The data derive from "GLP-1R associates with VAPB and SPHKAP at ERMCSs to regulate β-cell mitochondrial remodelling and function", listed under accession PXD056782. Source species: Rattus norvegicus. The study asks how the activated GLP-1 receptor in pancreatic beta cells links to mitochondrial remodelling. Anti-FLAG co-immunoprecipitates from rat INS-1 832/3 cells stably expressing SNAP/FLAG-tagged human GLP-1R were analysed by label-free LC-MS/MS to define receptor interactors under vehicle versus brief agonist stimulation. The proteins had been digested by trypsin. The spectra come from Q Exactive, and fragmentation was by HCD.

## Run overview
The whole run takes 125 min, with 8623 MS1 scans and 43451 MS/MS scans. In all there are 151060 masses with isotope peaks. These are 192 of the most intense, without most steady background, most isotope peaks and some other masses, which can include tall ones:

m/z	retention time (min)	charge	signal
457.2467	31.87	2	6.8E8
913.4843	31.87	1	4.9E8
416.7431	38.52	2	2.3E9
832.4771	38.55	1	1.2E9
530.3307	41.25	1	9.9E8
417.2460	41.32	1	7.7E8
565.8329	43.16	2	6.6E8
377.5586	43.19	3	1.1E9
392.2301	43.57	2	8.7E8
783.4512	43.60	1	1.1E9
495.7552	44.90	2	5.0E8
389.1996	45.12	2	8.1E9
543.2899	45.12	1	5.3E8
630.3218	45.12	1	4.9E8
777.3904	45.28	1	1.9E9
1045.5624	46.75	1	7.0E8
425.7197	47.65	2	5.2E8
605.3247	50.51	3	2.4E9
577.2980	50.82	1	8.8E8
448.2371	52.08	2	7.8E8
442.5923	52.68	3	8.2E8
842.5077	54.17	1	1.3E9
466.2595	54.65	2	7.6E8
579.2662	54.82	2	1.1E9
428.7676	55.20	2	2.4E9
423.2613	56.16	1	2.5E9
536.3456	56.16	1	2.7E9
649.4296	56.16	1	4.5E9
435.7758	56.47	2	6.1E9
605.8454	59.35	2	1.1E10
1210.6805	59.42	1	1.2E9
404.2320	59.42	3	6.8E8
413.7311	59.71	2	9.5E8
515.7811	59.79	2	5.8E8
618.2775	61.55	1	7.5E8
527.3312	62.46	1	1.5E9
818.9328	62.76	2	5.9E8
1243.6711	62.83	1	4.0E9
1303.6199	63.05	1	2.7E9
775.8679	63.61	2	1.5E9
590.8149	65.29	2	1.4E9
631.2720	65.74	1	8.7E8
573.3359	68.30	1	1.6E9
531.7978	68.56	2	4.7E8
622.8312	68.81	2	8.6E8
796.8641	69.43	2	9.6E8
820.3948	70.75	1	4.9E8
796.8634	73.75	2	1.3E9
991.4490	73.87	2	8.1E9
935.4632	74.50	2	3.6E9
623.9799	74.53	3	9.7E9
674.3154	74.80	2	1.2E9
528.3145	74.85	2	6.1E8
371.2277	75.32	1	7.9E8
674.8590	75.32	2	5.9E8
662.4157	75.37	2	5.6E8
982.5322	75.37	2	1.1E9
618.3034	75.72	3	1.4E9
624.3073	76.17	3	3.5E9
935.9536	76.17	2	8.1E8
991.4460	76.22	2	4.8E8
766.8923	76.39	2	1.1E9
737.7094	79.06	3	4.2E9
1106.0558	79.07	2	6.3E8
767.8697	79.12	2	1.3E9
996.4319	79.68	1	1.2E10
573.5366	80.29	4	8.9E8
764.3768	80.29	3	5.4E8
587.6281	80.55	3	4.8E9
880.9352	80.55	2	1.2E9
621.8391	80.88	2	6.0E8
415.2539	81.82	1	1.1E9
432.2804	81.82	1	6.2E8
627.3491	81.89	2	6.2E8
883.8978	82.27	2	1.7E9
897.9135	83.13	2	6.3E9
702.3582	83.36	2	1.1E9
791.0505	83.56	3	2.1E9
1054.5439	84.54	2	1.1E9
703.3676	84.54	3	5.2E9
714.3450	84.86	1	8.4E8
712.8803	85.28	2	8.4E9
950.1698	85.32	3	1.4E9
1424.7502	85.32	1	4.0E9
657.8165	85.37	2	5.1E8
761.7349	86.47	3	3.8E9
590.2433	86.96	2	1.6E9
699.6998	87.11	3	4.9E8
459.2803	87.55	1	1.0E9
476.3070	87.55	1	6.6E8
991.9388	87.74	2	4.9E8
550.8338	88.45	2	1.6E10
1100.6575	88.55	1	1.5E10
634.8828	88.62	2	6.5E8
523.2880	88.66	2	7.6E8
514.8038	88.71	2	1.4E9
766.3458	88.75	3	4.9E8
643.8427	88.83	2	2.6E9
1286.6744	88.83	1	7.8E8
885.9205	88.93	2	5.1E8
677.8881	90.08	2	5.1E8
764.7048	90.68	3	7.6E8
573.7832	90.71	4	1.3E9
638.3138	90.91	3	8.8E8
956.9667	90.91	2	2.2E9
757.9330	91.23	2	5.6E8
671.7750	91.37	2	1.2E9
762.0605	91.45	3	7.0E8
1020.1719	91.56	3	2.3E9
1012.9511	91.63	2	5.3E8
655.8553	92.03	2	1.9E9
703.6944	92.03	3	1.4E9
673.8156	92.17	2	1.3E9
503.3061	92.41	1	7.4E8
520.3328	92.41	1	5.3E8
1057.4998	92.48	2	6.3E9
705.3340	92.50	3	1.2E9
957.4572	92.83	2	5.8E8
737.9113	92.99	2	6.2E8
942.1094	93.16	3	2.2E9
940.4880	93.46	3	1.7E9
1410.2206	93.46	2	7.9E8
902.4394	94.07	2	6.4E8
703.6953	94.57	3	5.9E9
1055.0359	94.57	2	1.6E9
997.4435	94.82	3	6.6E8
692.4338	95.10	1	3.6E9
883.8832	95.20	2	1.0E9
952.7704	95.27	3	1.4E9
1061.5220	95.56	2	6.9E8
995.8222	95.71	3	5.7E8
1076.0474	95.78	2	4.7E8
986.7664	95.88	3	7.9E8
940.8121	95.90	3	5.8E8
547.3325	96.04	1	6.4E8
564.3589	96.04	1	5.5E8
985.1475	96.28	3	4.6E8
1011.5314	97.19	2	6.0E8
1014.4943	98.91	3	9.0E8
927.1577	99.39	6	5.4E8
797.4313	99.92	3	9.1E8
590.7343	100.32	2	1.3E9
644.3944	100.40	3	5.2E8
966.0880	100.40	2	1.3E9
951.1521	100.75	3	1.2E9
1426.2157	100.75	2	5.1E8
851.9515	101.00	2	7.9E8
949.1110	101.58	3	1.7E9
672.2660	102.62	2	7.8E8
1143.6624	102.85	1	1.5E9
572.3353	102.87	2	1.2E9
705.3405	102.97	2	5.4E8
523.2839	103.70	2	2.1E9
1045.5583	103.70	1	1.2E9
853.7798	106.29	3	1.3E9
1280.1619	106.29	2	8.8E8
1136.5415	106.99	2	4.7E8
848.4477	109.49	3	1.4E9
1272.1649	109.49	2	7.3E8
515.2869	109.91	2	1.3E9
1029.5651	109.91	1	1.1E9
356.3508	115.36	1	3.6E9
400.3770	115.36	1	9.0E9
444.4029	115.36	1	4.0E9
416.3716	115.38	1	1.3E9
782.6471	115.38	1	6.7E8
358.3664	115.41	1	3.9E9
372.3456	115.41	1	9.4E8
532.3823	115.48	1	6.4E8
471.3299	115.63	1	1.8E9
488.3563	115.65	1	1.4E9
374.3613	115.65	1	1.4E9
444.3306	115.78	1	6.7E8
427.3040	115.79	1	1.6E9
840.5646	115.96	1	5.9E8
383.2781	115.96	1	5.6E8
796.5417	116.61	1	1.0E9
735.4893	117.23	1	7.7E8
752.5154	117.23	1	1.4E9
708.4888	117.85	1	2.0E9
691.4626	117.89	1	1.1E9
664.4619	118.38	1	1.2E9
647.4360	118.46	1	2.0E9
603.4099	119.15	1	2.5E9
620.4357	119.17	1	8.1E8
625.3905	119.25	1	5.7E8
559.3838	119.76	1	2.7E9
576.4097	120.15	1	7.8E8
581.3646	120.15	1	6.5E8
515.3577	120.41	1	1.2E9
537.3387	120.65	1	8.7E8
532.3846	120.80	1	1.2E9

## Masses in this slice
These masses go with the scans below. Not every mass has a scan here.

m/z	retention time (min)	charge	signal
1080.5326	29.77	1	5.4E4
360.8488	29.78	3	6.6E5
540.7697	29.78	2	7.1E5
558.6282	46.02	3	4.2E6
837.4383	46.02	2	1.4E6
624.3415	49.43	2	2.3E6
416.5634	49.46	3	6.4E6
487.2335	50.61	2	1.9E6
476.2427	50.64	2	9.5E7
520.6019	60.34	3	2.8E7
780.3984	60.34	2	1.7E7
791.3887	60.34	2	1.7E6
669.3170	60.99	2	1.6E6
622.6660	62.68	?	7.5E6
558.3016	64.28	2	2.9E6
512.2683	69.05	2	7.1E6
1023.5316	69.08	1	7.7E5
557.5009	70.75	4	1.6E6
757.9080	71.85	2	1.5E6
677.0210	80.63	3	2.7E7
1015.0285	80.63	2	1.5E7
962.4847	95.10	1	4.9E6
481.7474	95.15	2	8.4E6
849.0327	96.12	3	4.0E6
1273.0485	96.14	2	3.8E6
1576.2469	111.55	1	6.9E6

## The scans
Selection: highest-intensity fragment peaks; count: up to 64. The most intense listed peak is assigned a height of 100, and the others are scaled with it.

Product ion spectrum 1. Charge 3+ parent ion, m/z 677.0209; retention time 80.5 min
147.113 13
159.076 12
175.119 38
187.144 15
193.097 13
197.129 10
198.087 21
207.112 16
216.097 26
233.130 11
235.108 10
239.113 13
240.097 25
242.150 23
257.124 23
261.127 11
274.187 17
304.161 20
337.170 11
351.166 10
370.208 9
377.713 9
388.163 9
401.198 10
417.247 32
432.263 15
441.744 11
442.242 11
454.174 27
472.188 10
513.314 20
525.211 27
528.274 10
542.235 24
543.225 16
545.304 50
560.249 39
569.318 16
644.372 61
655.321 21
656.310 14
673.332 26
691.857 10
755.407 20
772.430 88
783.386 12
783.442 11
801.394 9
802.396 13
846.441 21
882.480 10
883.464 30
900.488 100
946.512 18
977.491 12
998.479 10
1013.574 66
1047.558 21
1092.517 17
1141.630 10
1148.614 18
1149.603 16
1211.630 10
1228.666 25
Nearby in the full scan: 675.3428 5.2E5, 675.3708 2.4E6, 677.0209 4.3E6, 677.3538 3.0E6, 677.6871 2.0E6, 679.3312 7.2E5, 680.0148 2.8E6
Annotation: y1 +R 175.119; y2 +E 304.161; y3 +L 417.247; y4 +Q 545.304; y5 +V 644.372; y6 +Q 772.430; y7 +Q 900.488; y8 +L 1013.574; y9 +Q 1141.630; y10 +S 1228.666; b2 +QQ 257.124; b3 +M 388.163; b5 +TA 560.249; b6 +L 673.332; b7 +Q 801.394; y4-NH3 528.274; y6-NH3 755.407; y6-H2O++ 377.713; y7-H2O 882.480; y7-NH3 883.464; y7-H2O++ 441.744; y10-NH3 1211.630; b2-H2O 239.113; b2-NH3 240.097; b4-NH3 472.188; b5-H2O 542.235; b5-NH3 543.225; b6-H2O 655.321; b6-NH3 656.310; b7-H2O 783.386; b9-H2O 998.479; QS-H2O internal 198.087; QS internal 216.097; LQ internal 242.150; QLQ internal 370.208; y7-H2O++ M+1 442.242
Candidates, best first:
  QQMTALQSQLQQVQLER	0.99

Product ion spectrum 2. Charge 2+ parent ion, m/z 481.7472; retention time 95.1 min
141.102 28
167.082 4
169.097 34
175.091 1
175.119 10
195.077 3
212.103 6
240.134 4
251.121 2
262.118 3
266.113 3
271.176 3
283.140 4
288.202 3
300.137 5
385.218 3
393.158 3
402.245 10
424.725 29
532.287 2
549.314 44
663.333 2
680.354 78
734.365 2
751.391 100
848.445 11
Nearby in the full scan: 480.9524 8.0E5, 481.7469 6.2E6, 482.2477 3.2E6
Annotation: y1 +R 175.119; y2 +I 288.202; y3 +N 402.245; y4 +F 549.314; y5 +M 680.354; y6 +A 751.391; y7 +P 848.445; y7++ 424.725; b2 +[+43.0058]-AP 212.103; b3 +A 283.140; y2-NH3 271.176; y3-NH3 385.218; y4-NH3 532.287; y5-NH3 663.333; y6-NH3 734.365; PA-CO internal 141.102; PA internal 169.097; FN internal 262.118; PAM internal 300.137; MFN internal 393.158
Candidates, best first:
  [+43.0058]-APAMFNIR	0.85

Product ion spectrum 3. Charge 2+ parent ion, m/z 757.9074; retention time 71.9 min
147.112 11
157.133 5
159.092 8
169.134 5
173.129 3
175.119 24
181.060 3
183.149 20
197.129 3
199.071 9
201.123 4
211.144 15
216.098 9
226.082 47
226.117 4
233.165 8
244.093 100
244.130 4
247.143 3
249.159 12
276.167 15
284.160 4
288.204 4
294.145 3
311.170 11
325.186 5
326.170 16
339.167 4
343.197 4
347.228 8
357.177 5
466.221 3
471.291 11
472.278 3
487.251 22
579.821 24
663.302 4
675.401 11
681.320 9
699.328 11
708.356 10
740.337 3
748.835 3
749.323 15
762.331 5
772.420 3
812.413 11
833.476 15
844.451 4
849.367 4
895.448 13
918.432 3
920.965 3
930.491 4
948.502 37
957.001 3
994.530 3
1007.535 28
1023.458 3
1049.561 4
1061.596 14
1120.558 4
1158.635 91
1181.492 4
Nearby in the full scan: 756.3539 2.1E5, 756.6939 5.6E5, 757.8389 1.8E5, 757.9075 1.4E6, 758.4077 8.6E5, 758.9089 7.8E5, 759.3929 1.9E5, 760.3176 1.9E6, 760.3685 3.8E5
Annotation: y1 +K 147.112; y3 +TV 347.228; y6 +SQI 675.401; y8 +SA 833.476; y9 +D 948.502; y11 +PL 1158.635; y11++ 579.821; b2 +EN 244.093; b3 +I 357.177; y9-H2O 930.491; b2-H2O 226.082; b3-H2O 339.167; a2 216.098; TV-CO internal 173.129; IP-CO internal 183.149; TV internal 201.123; IP internal 211.144; NIP internal 325.186; PLD internal 326.170; QIT internal 343.197
Candidates, best first:
  ENIPLDSASQITVK	0.99

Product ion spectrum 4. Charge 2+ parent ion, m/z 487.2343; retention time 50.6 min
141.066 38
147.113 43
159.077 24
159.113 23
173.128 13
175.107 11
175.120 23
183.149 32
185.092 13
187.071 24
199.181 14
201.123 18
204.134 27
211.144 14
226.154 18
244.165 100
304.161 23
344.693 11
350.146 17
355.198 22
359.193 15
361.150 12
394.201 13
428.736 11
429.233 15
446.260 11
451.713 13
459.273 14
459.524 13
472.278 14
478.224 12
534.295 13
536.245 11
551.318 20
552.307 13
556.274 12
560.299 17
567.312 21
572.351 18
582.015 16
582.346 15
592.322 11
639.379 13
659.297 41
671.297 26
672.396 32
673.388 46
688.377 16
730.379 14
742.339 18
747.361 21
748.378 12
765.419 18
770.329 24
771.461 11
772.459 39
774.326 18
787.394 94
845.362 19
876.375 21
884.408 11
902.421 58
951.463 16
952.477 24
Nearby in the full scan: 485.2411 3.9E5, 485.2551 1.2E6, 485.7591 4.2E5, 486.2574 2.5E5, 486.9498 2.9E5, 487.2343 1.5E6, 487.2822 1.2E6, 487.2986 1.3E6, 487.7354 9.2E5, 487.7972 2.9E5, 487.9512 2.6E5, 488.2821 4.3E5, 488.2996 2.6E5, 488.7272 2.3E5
Annotation: y1 +K 147.113; y2 +G 204.134; y5 +VLE[+21.9819] 567.312; y6 +Y 730.379; y7 +G 787.394; y7++ 394.201; y8 +D 902.421; y8++ 451.713; b2 +AD 187.071; b7 770.329; y8-H2O 884.408; a2 159.077; a7 742.339; precursor-H2O++ 478.224
Candidates, best first:
  ADGYVLEGK plus a sodium ion in place of a proton (+21.982 Da), site not determined	0.90

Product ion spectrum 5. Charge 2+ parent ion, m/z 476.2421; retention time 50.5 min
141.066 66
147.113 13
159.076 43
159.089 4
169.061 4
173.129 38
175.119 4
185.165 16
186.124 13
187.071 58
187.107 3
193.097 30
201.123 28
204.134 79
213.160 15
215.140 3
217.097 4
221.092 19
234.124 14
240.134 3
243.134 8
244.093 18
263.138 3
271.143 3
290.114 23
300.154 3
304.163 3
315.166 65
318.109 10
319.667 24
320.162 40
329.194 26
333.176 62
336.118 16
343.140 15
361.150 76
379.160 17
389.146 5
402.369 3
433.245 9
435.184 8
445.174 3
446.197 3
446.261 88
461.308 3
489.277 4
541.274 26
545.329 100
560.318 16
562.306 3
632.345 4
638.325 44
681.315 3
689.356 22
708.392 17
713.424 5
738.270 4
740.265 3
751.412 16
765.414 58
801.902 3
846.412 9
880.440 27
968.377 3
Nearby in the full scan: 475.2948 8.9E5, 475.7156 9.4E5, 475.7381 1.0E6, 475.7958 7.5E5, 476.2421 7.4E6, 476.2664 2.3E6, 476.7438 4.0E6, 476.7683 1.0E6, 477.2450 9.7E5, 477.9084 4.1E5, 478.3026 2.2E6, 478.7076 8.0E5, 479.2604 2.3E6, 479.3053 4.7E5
Relative to scan 4, the neutral mass is about 21.98 Da lighter. Recurring here: scan 4's b2, y1 and y2. Moved by the same mass: scan 4's y5 to 545.329, y6 to 708.392, y7 to 765.414, y8 to 880.440.
Annotation: y1 +K 147.113; y2 +G 204.134; y3 +E 333.176; y4 +L 446.261; y5 +V 545.329; y6 +Y 708.392; y7 +G 765.414; y8 +D 880.440; b2 +AD 187.071; b3 +G 244.093; y2-H2O 186.124; y2-NH3 187.107; y3-H2O 315.166; b2-H2O 169.061; b4-H2O 389.146; a2 159.076; VL-CO internal 185.165; GY-CO internal 193.097; VL internal 213.160; LE-CO internal 215.140; GY internal 221.092; LE internal 243.134; YV internal 263.138; LEG internal 300.154; GYV internal 320.162; DGY internal 336.118; GYVL internal 433.245; DGYV internal 435.184
Candidates, best first:
  ADGYVLEGK	0.99

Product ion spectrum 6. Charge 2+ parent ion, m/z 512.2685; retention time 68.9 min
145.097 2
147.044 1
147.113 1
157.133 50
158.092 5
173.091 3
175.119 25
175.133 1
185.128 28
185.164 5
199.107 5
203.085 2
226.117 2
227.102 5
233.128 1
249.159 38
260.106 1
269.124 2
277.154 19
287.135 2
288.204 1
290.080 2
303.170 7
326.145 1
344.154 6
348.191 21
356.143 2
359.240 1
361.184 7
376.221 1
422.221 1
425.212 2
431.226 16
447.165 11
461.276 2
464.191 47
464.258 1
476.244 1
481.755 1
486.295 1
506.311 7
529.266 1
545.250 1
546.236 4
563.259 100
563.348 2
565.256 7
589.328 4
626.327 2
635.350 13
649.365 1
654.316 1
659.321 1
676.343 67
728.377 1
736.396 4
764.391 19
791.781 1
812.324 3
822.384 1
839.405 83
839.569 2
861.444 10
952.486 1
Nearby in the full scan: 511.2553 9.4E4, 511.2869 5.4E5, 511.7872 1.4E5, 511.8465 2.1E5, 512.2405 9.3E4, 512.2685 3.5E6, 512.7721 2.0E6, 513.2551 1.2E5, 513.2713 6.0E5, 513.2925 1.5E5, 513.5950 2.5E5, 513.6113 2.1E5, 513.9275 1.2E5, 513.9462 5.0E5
Annotation: y1 +R 175.119; y3 +GE 361.184; y4 +C 464.191; y5 +V 563.259; y6 +L 676.343; y7 +Y 839.405; y8 +L 952.486; b2 +AL 185.128; b3 +Y 348.191; b4 +L 461.276; y1-NH3 158.092; y2-NH3 287.135; y3-NH3 344.154; y4-NH3 447.165; y5-H2O 545.250; y5-NH3 546.236; y6-NH3 659.321; y7-NH3 822.384; a2 157.133; VC internal 203.085; LY-CO internal 249.159; VCG internal 260.106; LY internal 277.154; CGE internal 290.080; YLV internal 376.221
Candidates, best first:
  ALYLVCGER	0.99

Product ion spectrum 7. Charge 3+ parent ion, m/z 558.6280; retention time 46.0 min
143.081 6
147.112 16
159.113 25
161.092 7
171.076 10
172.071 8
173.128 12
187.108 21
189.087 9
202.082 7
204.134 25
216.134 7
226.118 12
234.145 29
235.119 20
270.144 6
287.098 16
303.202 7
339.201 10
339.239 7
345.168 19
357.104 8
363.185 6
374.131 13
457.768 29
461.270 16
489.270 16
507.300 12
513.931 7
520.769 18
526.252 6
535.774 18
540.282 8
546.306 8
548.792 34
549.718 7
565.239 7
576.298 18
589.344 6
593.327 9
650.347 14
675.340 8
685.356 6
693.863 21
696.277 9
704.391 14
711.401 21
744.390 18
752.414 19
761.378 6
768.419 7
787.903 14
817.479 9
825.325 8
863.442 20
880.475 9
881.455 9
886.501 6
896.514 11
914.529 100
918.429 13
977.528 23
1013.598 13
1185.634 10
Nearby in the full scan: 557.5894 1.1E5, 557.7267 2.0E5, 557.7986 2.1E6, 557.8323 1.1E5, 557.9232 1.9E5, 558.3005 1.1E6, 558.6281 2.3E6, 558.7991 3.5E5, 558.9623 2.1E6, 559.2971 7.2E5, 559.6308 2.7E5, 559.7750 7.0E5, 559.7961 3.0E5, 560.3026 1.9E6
Annotation: y1 +K 147.112; y2 +G 204.134; y3 +V 303.202; y5 +GT 461.270; y6 +D 576.298; y7 +K 704.391; y8 +L 817.479; y9 +P 914.529; y9++ 457.768; y10 +V 1013.598; y10++ 507.300; y12++ +GD 593.327; y13++ +N 650.347; y14++ +S 693.863; y15++ +T 744.390; y16++ +S 787.903; b2 +VS 187.108; y9-H2O 896.514; y14-NH3++ 685.356; b3-H2O 270.144; a2 159.113; ST-CO internal 161.092; ST-H2O internal 171.076; NG internal 172.071; ST internal 189.087; SN internal 202.082; NGD internal 287.098; PLK internal 339.239; SNGD internal 374.131
Candidates, best first:
  VSTSNGDVPLKDGTVGK	0.99
Likely also present: HPQLLYESK/2 at m/z 557.80, with y2 234.145; b2 235.119; y3 363.185; y4 526.252; b5 589.344; y6 752.414; y7 880.475; b7 881.455; y8 977.528

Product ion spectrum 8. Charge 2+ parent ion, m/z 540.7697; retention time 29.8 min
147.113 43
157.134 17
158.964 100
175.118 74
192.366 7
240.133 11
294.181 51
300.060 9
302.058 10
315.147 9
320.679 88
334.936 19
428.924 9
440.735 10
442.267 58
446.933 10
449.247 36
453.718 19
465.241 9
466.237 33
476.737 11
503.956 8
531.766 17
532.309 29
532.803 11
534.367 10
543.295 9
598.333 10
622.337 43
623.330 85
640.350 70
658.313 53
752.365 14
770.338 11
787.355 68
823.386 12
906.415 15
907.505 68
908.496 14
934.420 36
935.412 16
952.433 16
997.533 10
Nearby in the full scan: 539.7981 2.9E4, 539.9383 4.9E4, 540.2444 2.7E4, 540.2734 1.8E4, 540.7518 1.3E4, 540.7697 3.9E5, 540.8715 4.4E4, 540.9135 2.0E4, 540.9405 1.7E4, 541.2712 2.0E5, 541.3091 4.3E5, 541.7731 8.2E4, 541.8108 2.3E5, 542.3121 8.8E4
Annotation: y1 +K 147.113; y2 +F 294.181; y6 823.386; y7 +E 952.433; b5 658.313; b6 +E 787.355; b7 +F 934.420; y7-NH3 935.412; b2-H2O 240.133; precursor-H2O++ 531.766
Candidates, best first:
  KEREDEFK	0.99

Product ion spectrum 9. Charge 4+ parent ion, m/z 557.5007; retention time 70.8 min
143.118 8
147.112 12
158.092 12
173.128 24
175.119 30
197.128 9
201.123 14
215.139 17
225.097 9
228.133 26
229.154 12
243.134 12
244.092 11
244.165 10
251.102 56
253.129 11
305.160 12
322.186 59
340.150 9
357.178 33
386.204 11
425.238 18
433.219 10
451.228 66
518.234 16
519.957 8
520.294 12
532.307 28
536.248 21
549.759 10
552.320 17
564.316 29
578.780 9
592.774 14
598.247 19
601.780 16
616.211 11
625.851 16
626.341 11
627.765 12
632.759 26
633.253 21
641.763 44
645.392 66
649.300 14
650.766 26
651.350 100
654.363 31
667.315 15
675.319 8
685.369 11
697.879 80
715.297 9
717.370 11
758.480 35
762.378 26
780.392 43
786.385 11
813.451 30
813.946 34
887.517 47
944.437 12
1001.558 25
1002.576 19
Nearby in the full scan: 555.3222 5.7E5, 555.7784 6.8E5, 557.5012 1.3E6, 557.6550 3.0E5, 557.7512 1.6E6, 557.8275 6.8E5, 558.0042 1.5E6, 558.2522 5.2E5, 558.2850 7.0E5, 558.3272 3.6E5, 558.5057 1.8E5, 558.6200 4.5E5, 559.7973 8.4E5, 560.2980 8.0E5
Annotation: y1 +R 175.119; y2 +F 322.186; y3 +E 451.228; y4 +L 564.316; y5 +S 651.350; y6 +E 780.392; b2 +EL 243.134; b11++ 650.766; y1-NH3 158.092; y2-NH3 305.160; y3-H2O 433.219; y6-H2O 762.378; b5-H3PO4 536.248; b5-H2O 616.211; b10-H2O++ 598.247; b11-H3PO4++ 601.780; b11-H2O++ 641.763; b12-H3PO4++ 675.319; b12-H2O++ 715.297; a2 215.139; PPRDNS internal 667.315
Candidates, best first:
  ELSHS[+79.9663]PPRDNSFESLEFR	0.60
  ELS[+79.9663]HSPPRDNSFESLEFR	0.35

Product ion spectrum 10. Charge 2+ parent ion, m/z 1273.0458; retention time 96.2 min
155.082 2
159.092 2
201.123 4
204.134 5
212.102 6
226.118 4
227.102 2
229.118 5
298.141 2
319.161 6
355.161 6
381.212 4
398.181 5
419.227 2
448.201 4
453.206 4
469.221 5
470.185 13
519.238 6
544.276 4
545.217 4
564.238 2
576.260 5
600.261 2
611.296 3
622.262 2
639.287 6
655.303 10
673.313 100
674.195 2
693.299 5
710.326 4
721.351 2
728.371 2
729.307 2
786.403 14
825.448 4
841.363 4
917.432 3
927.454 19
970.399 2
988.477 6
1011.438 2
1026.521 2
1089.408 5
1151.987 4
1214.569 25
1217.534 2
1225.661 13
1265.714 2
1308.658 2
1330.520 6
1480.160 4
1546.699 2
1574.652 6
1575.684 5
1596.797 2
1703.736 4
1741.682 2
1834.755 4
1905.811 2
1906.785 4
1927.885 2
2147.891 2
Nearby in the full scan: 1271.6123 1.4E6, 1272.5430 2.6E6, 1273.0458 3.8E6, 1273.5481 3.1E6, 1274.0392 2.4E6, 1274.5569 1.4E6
Annotation: y2 +GK 204.134; y3 +D 319.161; y4 +E 448.201; y5 +A 519.238; y6 +G 576.260; y7 +P 673.313; y8 +L 786.403; y9 +M 917.432; y10 +A 988.477; y12 +PE 1214.569; y16 1574.652; y17 +E 1703.736; y18 +M 1834.755; y19 +A 1905.811; y22++ +PNW 1151.987; b2 +GP 155.082; b5 +SPN 453.206; b6 +W 639.287; b7 +A 710.326; b8 +M 841.363; b9 +E 970.399; b13 1330.520; y7-H2O 655.303; b6-NH3 622.262; b7-NH3 693.299; b17-NH3 1741.682; a6 611.296; PN internal 212.102; PGA internal 226.118; PE internal 227.102; PEA internal 298.141; PGAE internal 355.161; PNW internal 398.181; PNWA internal 469.221; PGAED internal 470.185; PNWAM internal 600.261; immonium W 159.092
Candidates, best first:
  GPSPNWAMEGGMDPEAMLPGAEDGK selected as M+1	0.99

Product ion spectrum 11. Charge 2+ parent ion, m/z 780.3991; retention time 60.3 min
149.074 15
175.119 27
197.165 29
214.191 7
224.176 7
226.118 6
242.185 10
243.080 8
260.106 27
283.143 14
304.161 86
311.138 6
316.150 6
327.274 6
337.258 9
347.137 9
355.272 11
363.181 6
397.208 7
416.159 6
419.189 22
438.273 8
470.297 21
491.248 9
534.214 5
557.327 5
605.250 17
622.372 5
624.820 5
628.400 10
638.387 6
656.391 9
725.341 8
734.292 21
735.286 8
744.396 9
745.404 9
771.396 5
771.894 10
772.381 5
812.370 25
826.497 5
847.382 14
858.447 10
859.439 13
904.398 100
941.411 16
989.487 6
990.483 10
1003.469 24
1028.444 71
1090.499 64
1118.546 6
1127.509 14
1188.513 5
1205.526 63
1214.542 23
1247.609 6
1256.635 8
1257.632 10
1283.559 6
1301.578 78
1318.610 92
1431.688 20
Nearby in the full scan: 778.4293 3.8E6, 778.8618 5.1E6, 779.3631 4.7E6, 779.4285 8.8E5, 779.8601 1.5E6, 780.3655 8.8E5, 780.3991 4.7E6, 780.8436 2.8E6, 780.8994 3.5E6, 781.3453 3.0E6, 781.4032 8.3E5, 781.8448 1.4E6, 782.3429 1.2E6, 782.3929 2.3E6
Annotation: y1 +R 175.119; y2 +E 304.161; y3 +D 419.189; y4 +D 534.214; y5 +A 605.250; y6 +E 734.292; y7 +I 847.382; y8 +G 904.398; y9 +V 1003.469; y10 +S 1090.499; y11 +D 1205.526; y12 +L 1318.610; y13 +I 1431.688; b2 +KI 242.185; b3 +L 355.272; b4 +D 470.297; b5 +S 557.327; b6 +V 656.391; b8 +GI 826.497; b12 1256.635; y12-NH3 1301.578; b2-H2O 224.176; b3-H2O 337.258; b6-H2O 638.387; a2 214.191; a3 327.274; a6 628.400; precursor-H2O++ 771.396; precursor-NH3++ 771.894; LDS internal 316.150; b12 M+1 1257.632
Candidates, best first:
  KILDSVGIEADDER	0.99
Likely also present: MQSSVSESSFQMGR/2 at m/z 780.84, with b2 260.106; b3 347.137; y3 363.181; y6 725.341; y7 812.370; y8 941.411; y9 1028.444; y10 1127.509; y11 1214.542

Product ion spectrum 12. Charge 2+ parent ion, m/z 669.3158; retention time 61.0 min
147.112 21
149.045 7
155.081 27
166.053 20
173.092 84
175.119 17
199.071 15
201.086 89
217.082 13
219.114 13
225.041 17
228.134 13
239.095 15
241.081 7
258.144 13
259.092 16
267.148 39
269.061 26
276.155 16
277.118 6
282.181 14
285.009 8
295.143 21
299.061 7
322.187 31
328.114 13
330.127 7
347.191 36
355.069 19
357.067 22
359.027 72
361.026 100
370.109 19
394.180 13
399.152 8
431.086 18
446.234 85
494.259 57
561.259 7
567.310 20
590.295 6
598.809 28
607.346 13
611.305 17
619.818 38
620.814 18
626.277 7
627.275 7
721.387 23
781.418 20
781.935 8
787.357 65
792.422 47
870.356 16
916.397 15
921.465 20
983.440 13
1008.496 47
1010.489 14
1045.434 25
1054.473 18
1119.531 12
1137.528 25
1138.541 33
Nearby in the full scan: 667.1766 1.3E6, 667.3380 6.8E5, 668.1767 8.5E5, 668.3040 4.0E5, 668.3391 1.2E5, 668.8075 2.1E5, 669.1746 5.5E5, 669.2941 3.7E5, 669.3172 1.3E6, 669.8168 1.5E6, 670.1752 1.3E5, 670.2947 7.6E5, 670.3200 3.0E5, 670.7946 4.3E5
Annotation: y1 +K 147.112; y2 +E 276.155; y3 +A 347.191; y4 +F 494.259; y5 +I 607.346; y6 +N 721.387; y7 +A 792.422; y8 +E 921.465; y9 +S 1008.496; y10 +E 1137.528; b2 +AE 201.086; b3 +E 330.127; y2-H2O 258.144; y10-H2O 1119.531; b4-H2O 399.152; b10-NH3 1045.434; a2 173.092
Candidates, best first:
  AEESEANIFAEK	0.99

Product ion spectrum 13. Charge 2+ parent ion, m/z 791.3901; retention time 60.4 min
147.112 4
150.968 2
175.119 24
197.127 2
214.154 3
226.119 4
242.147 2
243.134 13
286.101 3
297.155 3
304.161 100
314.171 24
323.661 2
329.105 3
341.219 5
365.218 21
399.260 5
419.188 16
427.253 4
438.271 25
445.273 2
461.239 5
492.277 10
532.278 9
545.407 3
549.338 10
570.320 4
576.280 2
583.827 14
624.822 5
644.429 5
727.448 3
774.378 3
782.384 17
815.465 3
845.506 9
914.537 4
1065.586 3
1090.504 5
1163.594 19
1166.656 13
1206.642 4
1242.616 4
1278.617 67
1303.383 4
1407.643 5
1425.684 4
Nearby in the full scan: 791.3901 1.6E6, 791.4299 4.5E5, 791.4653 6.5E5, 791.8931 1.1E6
Annotation: y1 +R 175.119; y2 +E 304.161; y3 +D 419.188; y10 1090.504; b4 492.277; b11 1163.594; b12 +D 1278.617; b13 +E 1407.643; precursor-H2O++ 782.384; IE internal 243.134; IEA internal 314.171
Candidates, best first:
  KILDSVGIEADDER with a sodium ion in place of a proton (+21.982 Da); the site is not settled	0.25

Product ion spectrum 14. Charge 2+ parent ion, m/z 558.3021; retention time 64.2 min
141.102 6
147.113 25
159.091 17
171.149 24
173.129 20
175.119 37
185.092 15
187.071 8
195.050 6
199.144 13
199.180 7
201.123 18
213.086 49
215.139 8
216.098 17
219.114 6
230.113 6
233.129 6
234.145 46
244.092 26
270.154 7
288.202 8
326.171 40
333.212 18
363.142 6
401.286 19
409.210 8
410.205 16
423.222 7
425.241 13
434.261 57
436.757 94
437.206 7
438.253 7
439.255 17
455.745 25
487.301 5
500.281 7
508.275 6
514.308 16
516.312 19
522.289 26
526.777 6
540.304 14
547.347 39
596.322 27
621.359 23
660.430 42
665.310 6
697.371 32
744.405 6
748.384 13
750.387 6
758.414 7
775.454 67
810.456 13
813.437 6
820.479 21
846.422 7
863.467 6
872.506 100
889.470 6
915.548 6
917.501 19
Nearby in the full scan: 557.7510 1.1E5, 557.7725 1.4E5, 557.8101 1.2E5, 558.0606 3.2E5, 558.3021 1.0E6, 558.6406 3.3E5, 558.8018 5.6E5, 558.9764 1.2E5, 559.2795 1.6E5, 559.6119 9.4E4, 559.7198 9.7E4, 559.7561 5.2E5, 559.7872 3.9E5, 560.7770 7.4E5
Annotation: y1 +K 147.113; y2 +S 234.145; y3 +V 333.212; y4 +T 434.261; y5 +L 547.347; y6 +L 660.430; y7 +D 775.454; y8 +P 872.506; y8++ 436.757; b3 +GGE 244.092; a3 216.098; TV-CO internal 173.129; PD-CO internal 185.092; GE internal 187.071; TV internal 201.123; PD internal 213.086; LT internal 215.139; PDL internal 326.171; PDLL internal 439.255; PDLLT internal 540.304
Candidates, best first:
  GGEPDLLTVSK	0.99

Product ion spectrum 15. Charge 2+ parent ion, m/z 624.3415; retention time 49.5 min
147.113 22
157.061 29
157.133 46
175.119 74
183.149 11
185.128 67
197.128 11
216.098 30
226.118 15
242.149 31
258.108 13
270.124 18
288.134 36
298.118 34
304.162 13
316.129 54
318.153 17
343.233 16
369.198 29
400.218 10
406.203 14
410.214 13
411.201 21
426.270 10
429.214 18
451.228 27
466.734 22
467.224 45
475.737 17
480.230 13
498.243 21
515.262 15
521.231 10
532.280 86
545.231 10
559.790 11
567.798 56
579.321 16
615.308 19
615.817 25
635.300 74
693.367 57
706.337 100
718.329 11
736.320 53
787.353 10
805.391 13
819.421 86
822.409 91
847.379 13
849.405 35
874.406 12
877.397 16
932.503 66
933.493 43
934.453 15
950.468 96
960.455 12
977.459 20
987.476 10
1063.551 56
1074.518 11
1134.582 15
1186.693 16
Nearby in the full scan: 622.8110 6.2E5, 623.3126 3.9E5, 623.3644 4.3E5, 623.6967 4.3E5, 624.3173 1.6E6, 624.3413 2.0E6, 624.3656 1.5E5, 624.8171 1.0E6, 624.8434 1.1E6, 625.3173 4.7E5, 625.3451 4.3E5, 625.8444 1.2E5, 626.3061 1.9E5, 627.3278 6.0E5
Annotation: y1 +R 175.119; y2 +E 304.162; y3 +F 451.228; y4 +K 579.321; y5 +N 693.367; y6 +E 822.409; y7 +Q 950.468; y7++ 475.737; y8 +L 1063.551; y8++ 532.280; y9 +A 1134.582; y9++ 567.798; b2 +LA 185.128; b4 +LQ 426.270; y7-H2O++ 466.734; y7-NH3++ 467.224; a2 157.133; LQ internal 242.149; QE internal 258.108
Candidates, best first:
  LALQENKFER	0.99

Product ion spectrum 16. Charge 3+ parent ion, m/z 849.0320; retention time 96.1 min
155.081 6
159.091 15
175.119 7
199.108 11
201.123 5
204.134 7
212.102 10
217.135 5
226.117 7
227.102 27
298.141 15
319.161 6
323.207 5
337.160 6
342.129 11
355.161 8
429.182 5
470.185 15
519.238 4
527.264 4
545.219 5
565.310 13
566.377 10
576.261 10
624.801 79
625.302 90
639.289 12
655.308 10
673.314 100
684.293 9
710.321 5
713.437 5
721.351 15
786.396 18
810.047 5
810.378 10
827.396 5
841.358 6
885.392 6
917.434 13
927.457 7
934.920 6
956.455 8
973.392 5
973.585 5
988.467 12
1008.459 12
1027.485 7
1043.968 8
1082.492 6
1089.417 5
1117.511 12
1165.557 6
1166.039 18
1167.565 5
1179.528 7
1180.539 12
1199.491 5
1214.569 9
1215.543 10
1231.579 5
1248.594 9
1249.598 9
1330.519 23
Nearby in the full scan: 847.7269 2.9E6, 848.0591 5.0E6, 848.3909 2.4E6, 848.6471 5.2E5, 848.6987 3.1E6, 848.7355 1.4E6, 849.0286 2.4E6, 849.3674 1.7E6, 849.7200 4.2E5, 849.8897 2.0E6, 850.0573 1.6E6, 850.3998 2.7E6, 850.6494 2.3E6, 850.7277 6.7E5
Annotation: y2 +GK 204.134; y3 +D 319.161; y5 +AE 519.238; y6 +G 576.261; y7 +P 673.314; y7++ 337.160; y8 +L 786.396; y9 +M 917.434; y10 +A 988.467; y11 +E 1117.511; y12 +P 1214.569; b2 +GP 155.081; b6 639.289; b7 +A 710.321; b8 +M 841.358; b13 1330.519; y7-H2O 655.308; PGA internal 226.117; PEA internal 298.141; DPE internal 342.129; PGAE internal 355.161; PEAM internal 429.182; PGAED internal 470.185; immonium W 159.091
Candidates, best first:
  GPSPNWAMEGGMDPEAMLPGAEDGK selected as M+1	0.99

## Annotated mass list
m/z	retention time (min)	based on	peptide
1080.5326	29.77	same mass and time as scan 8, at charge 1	KEREDEFK
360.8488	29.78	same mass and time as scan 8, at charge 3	KEREDEFK
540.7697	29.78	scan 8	KEREDEFK
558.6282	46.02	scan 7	VSTSNGDVPLKDGTVGK
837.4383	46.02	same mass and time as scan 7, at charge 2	VSTSNGDVPLKDGTVGK
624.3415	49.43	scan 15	LALQENKFER
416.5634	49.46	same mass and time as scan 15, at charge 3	LALQENKFER
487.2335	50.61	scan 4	ADGYVLEGK with a sodium ion in place of a proton (+21.982 Da) (unlocalised)
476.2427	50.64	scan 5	ADGYVLEGK
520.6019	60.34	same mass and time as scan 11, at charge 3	KILDSVGIEADDER
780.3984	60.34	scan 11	KILDSVGIEADDER
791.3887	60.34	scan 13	KILDSVGIEADDER and a sodium ion in place of a proton (+21.982 Da), position not fixed by the fragments (only a guess)
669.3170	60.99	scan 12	AEESEANIFAEK
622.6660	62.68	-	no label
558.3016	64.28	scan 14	GGEPDLLTVSK
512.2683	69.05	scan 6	ALYLVCGER
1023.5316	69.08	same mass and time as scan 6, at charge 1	ALYLVCGER
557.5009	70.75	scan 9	ELSHS[+79.9663]PPRDNSFESLEFR (site uncertain)
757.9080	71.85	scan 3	ENIPLDSASQITVK
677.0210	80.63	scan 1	QQMTALQSQLQQVQLER
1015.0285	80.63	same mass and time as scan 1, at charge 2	QQMTALQSQLQQVQLER
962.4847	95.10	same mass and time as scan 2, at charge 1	[+43.0058]-APAMFNIR
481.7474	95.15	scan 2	[+43.0058]-APAMFNIR
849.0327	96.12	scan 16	GPSPNWAMEGGMDPEAMLPGAEDGK selected as M+1
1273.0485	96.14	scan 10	GPSPNWAMEGGMDPEAMLPGAEDGK selected as M+1
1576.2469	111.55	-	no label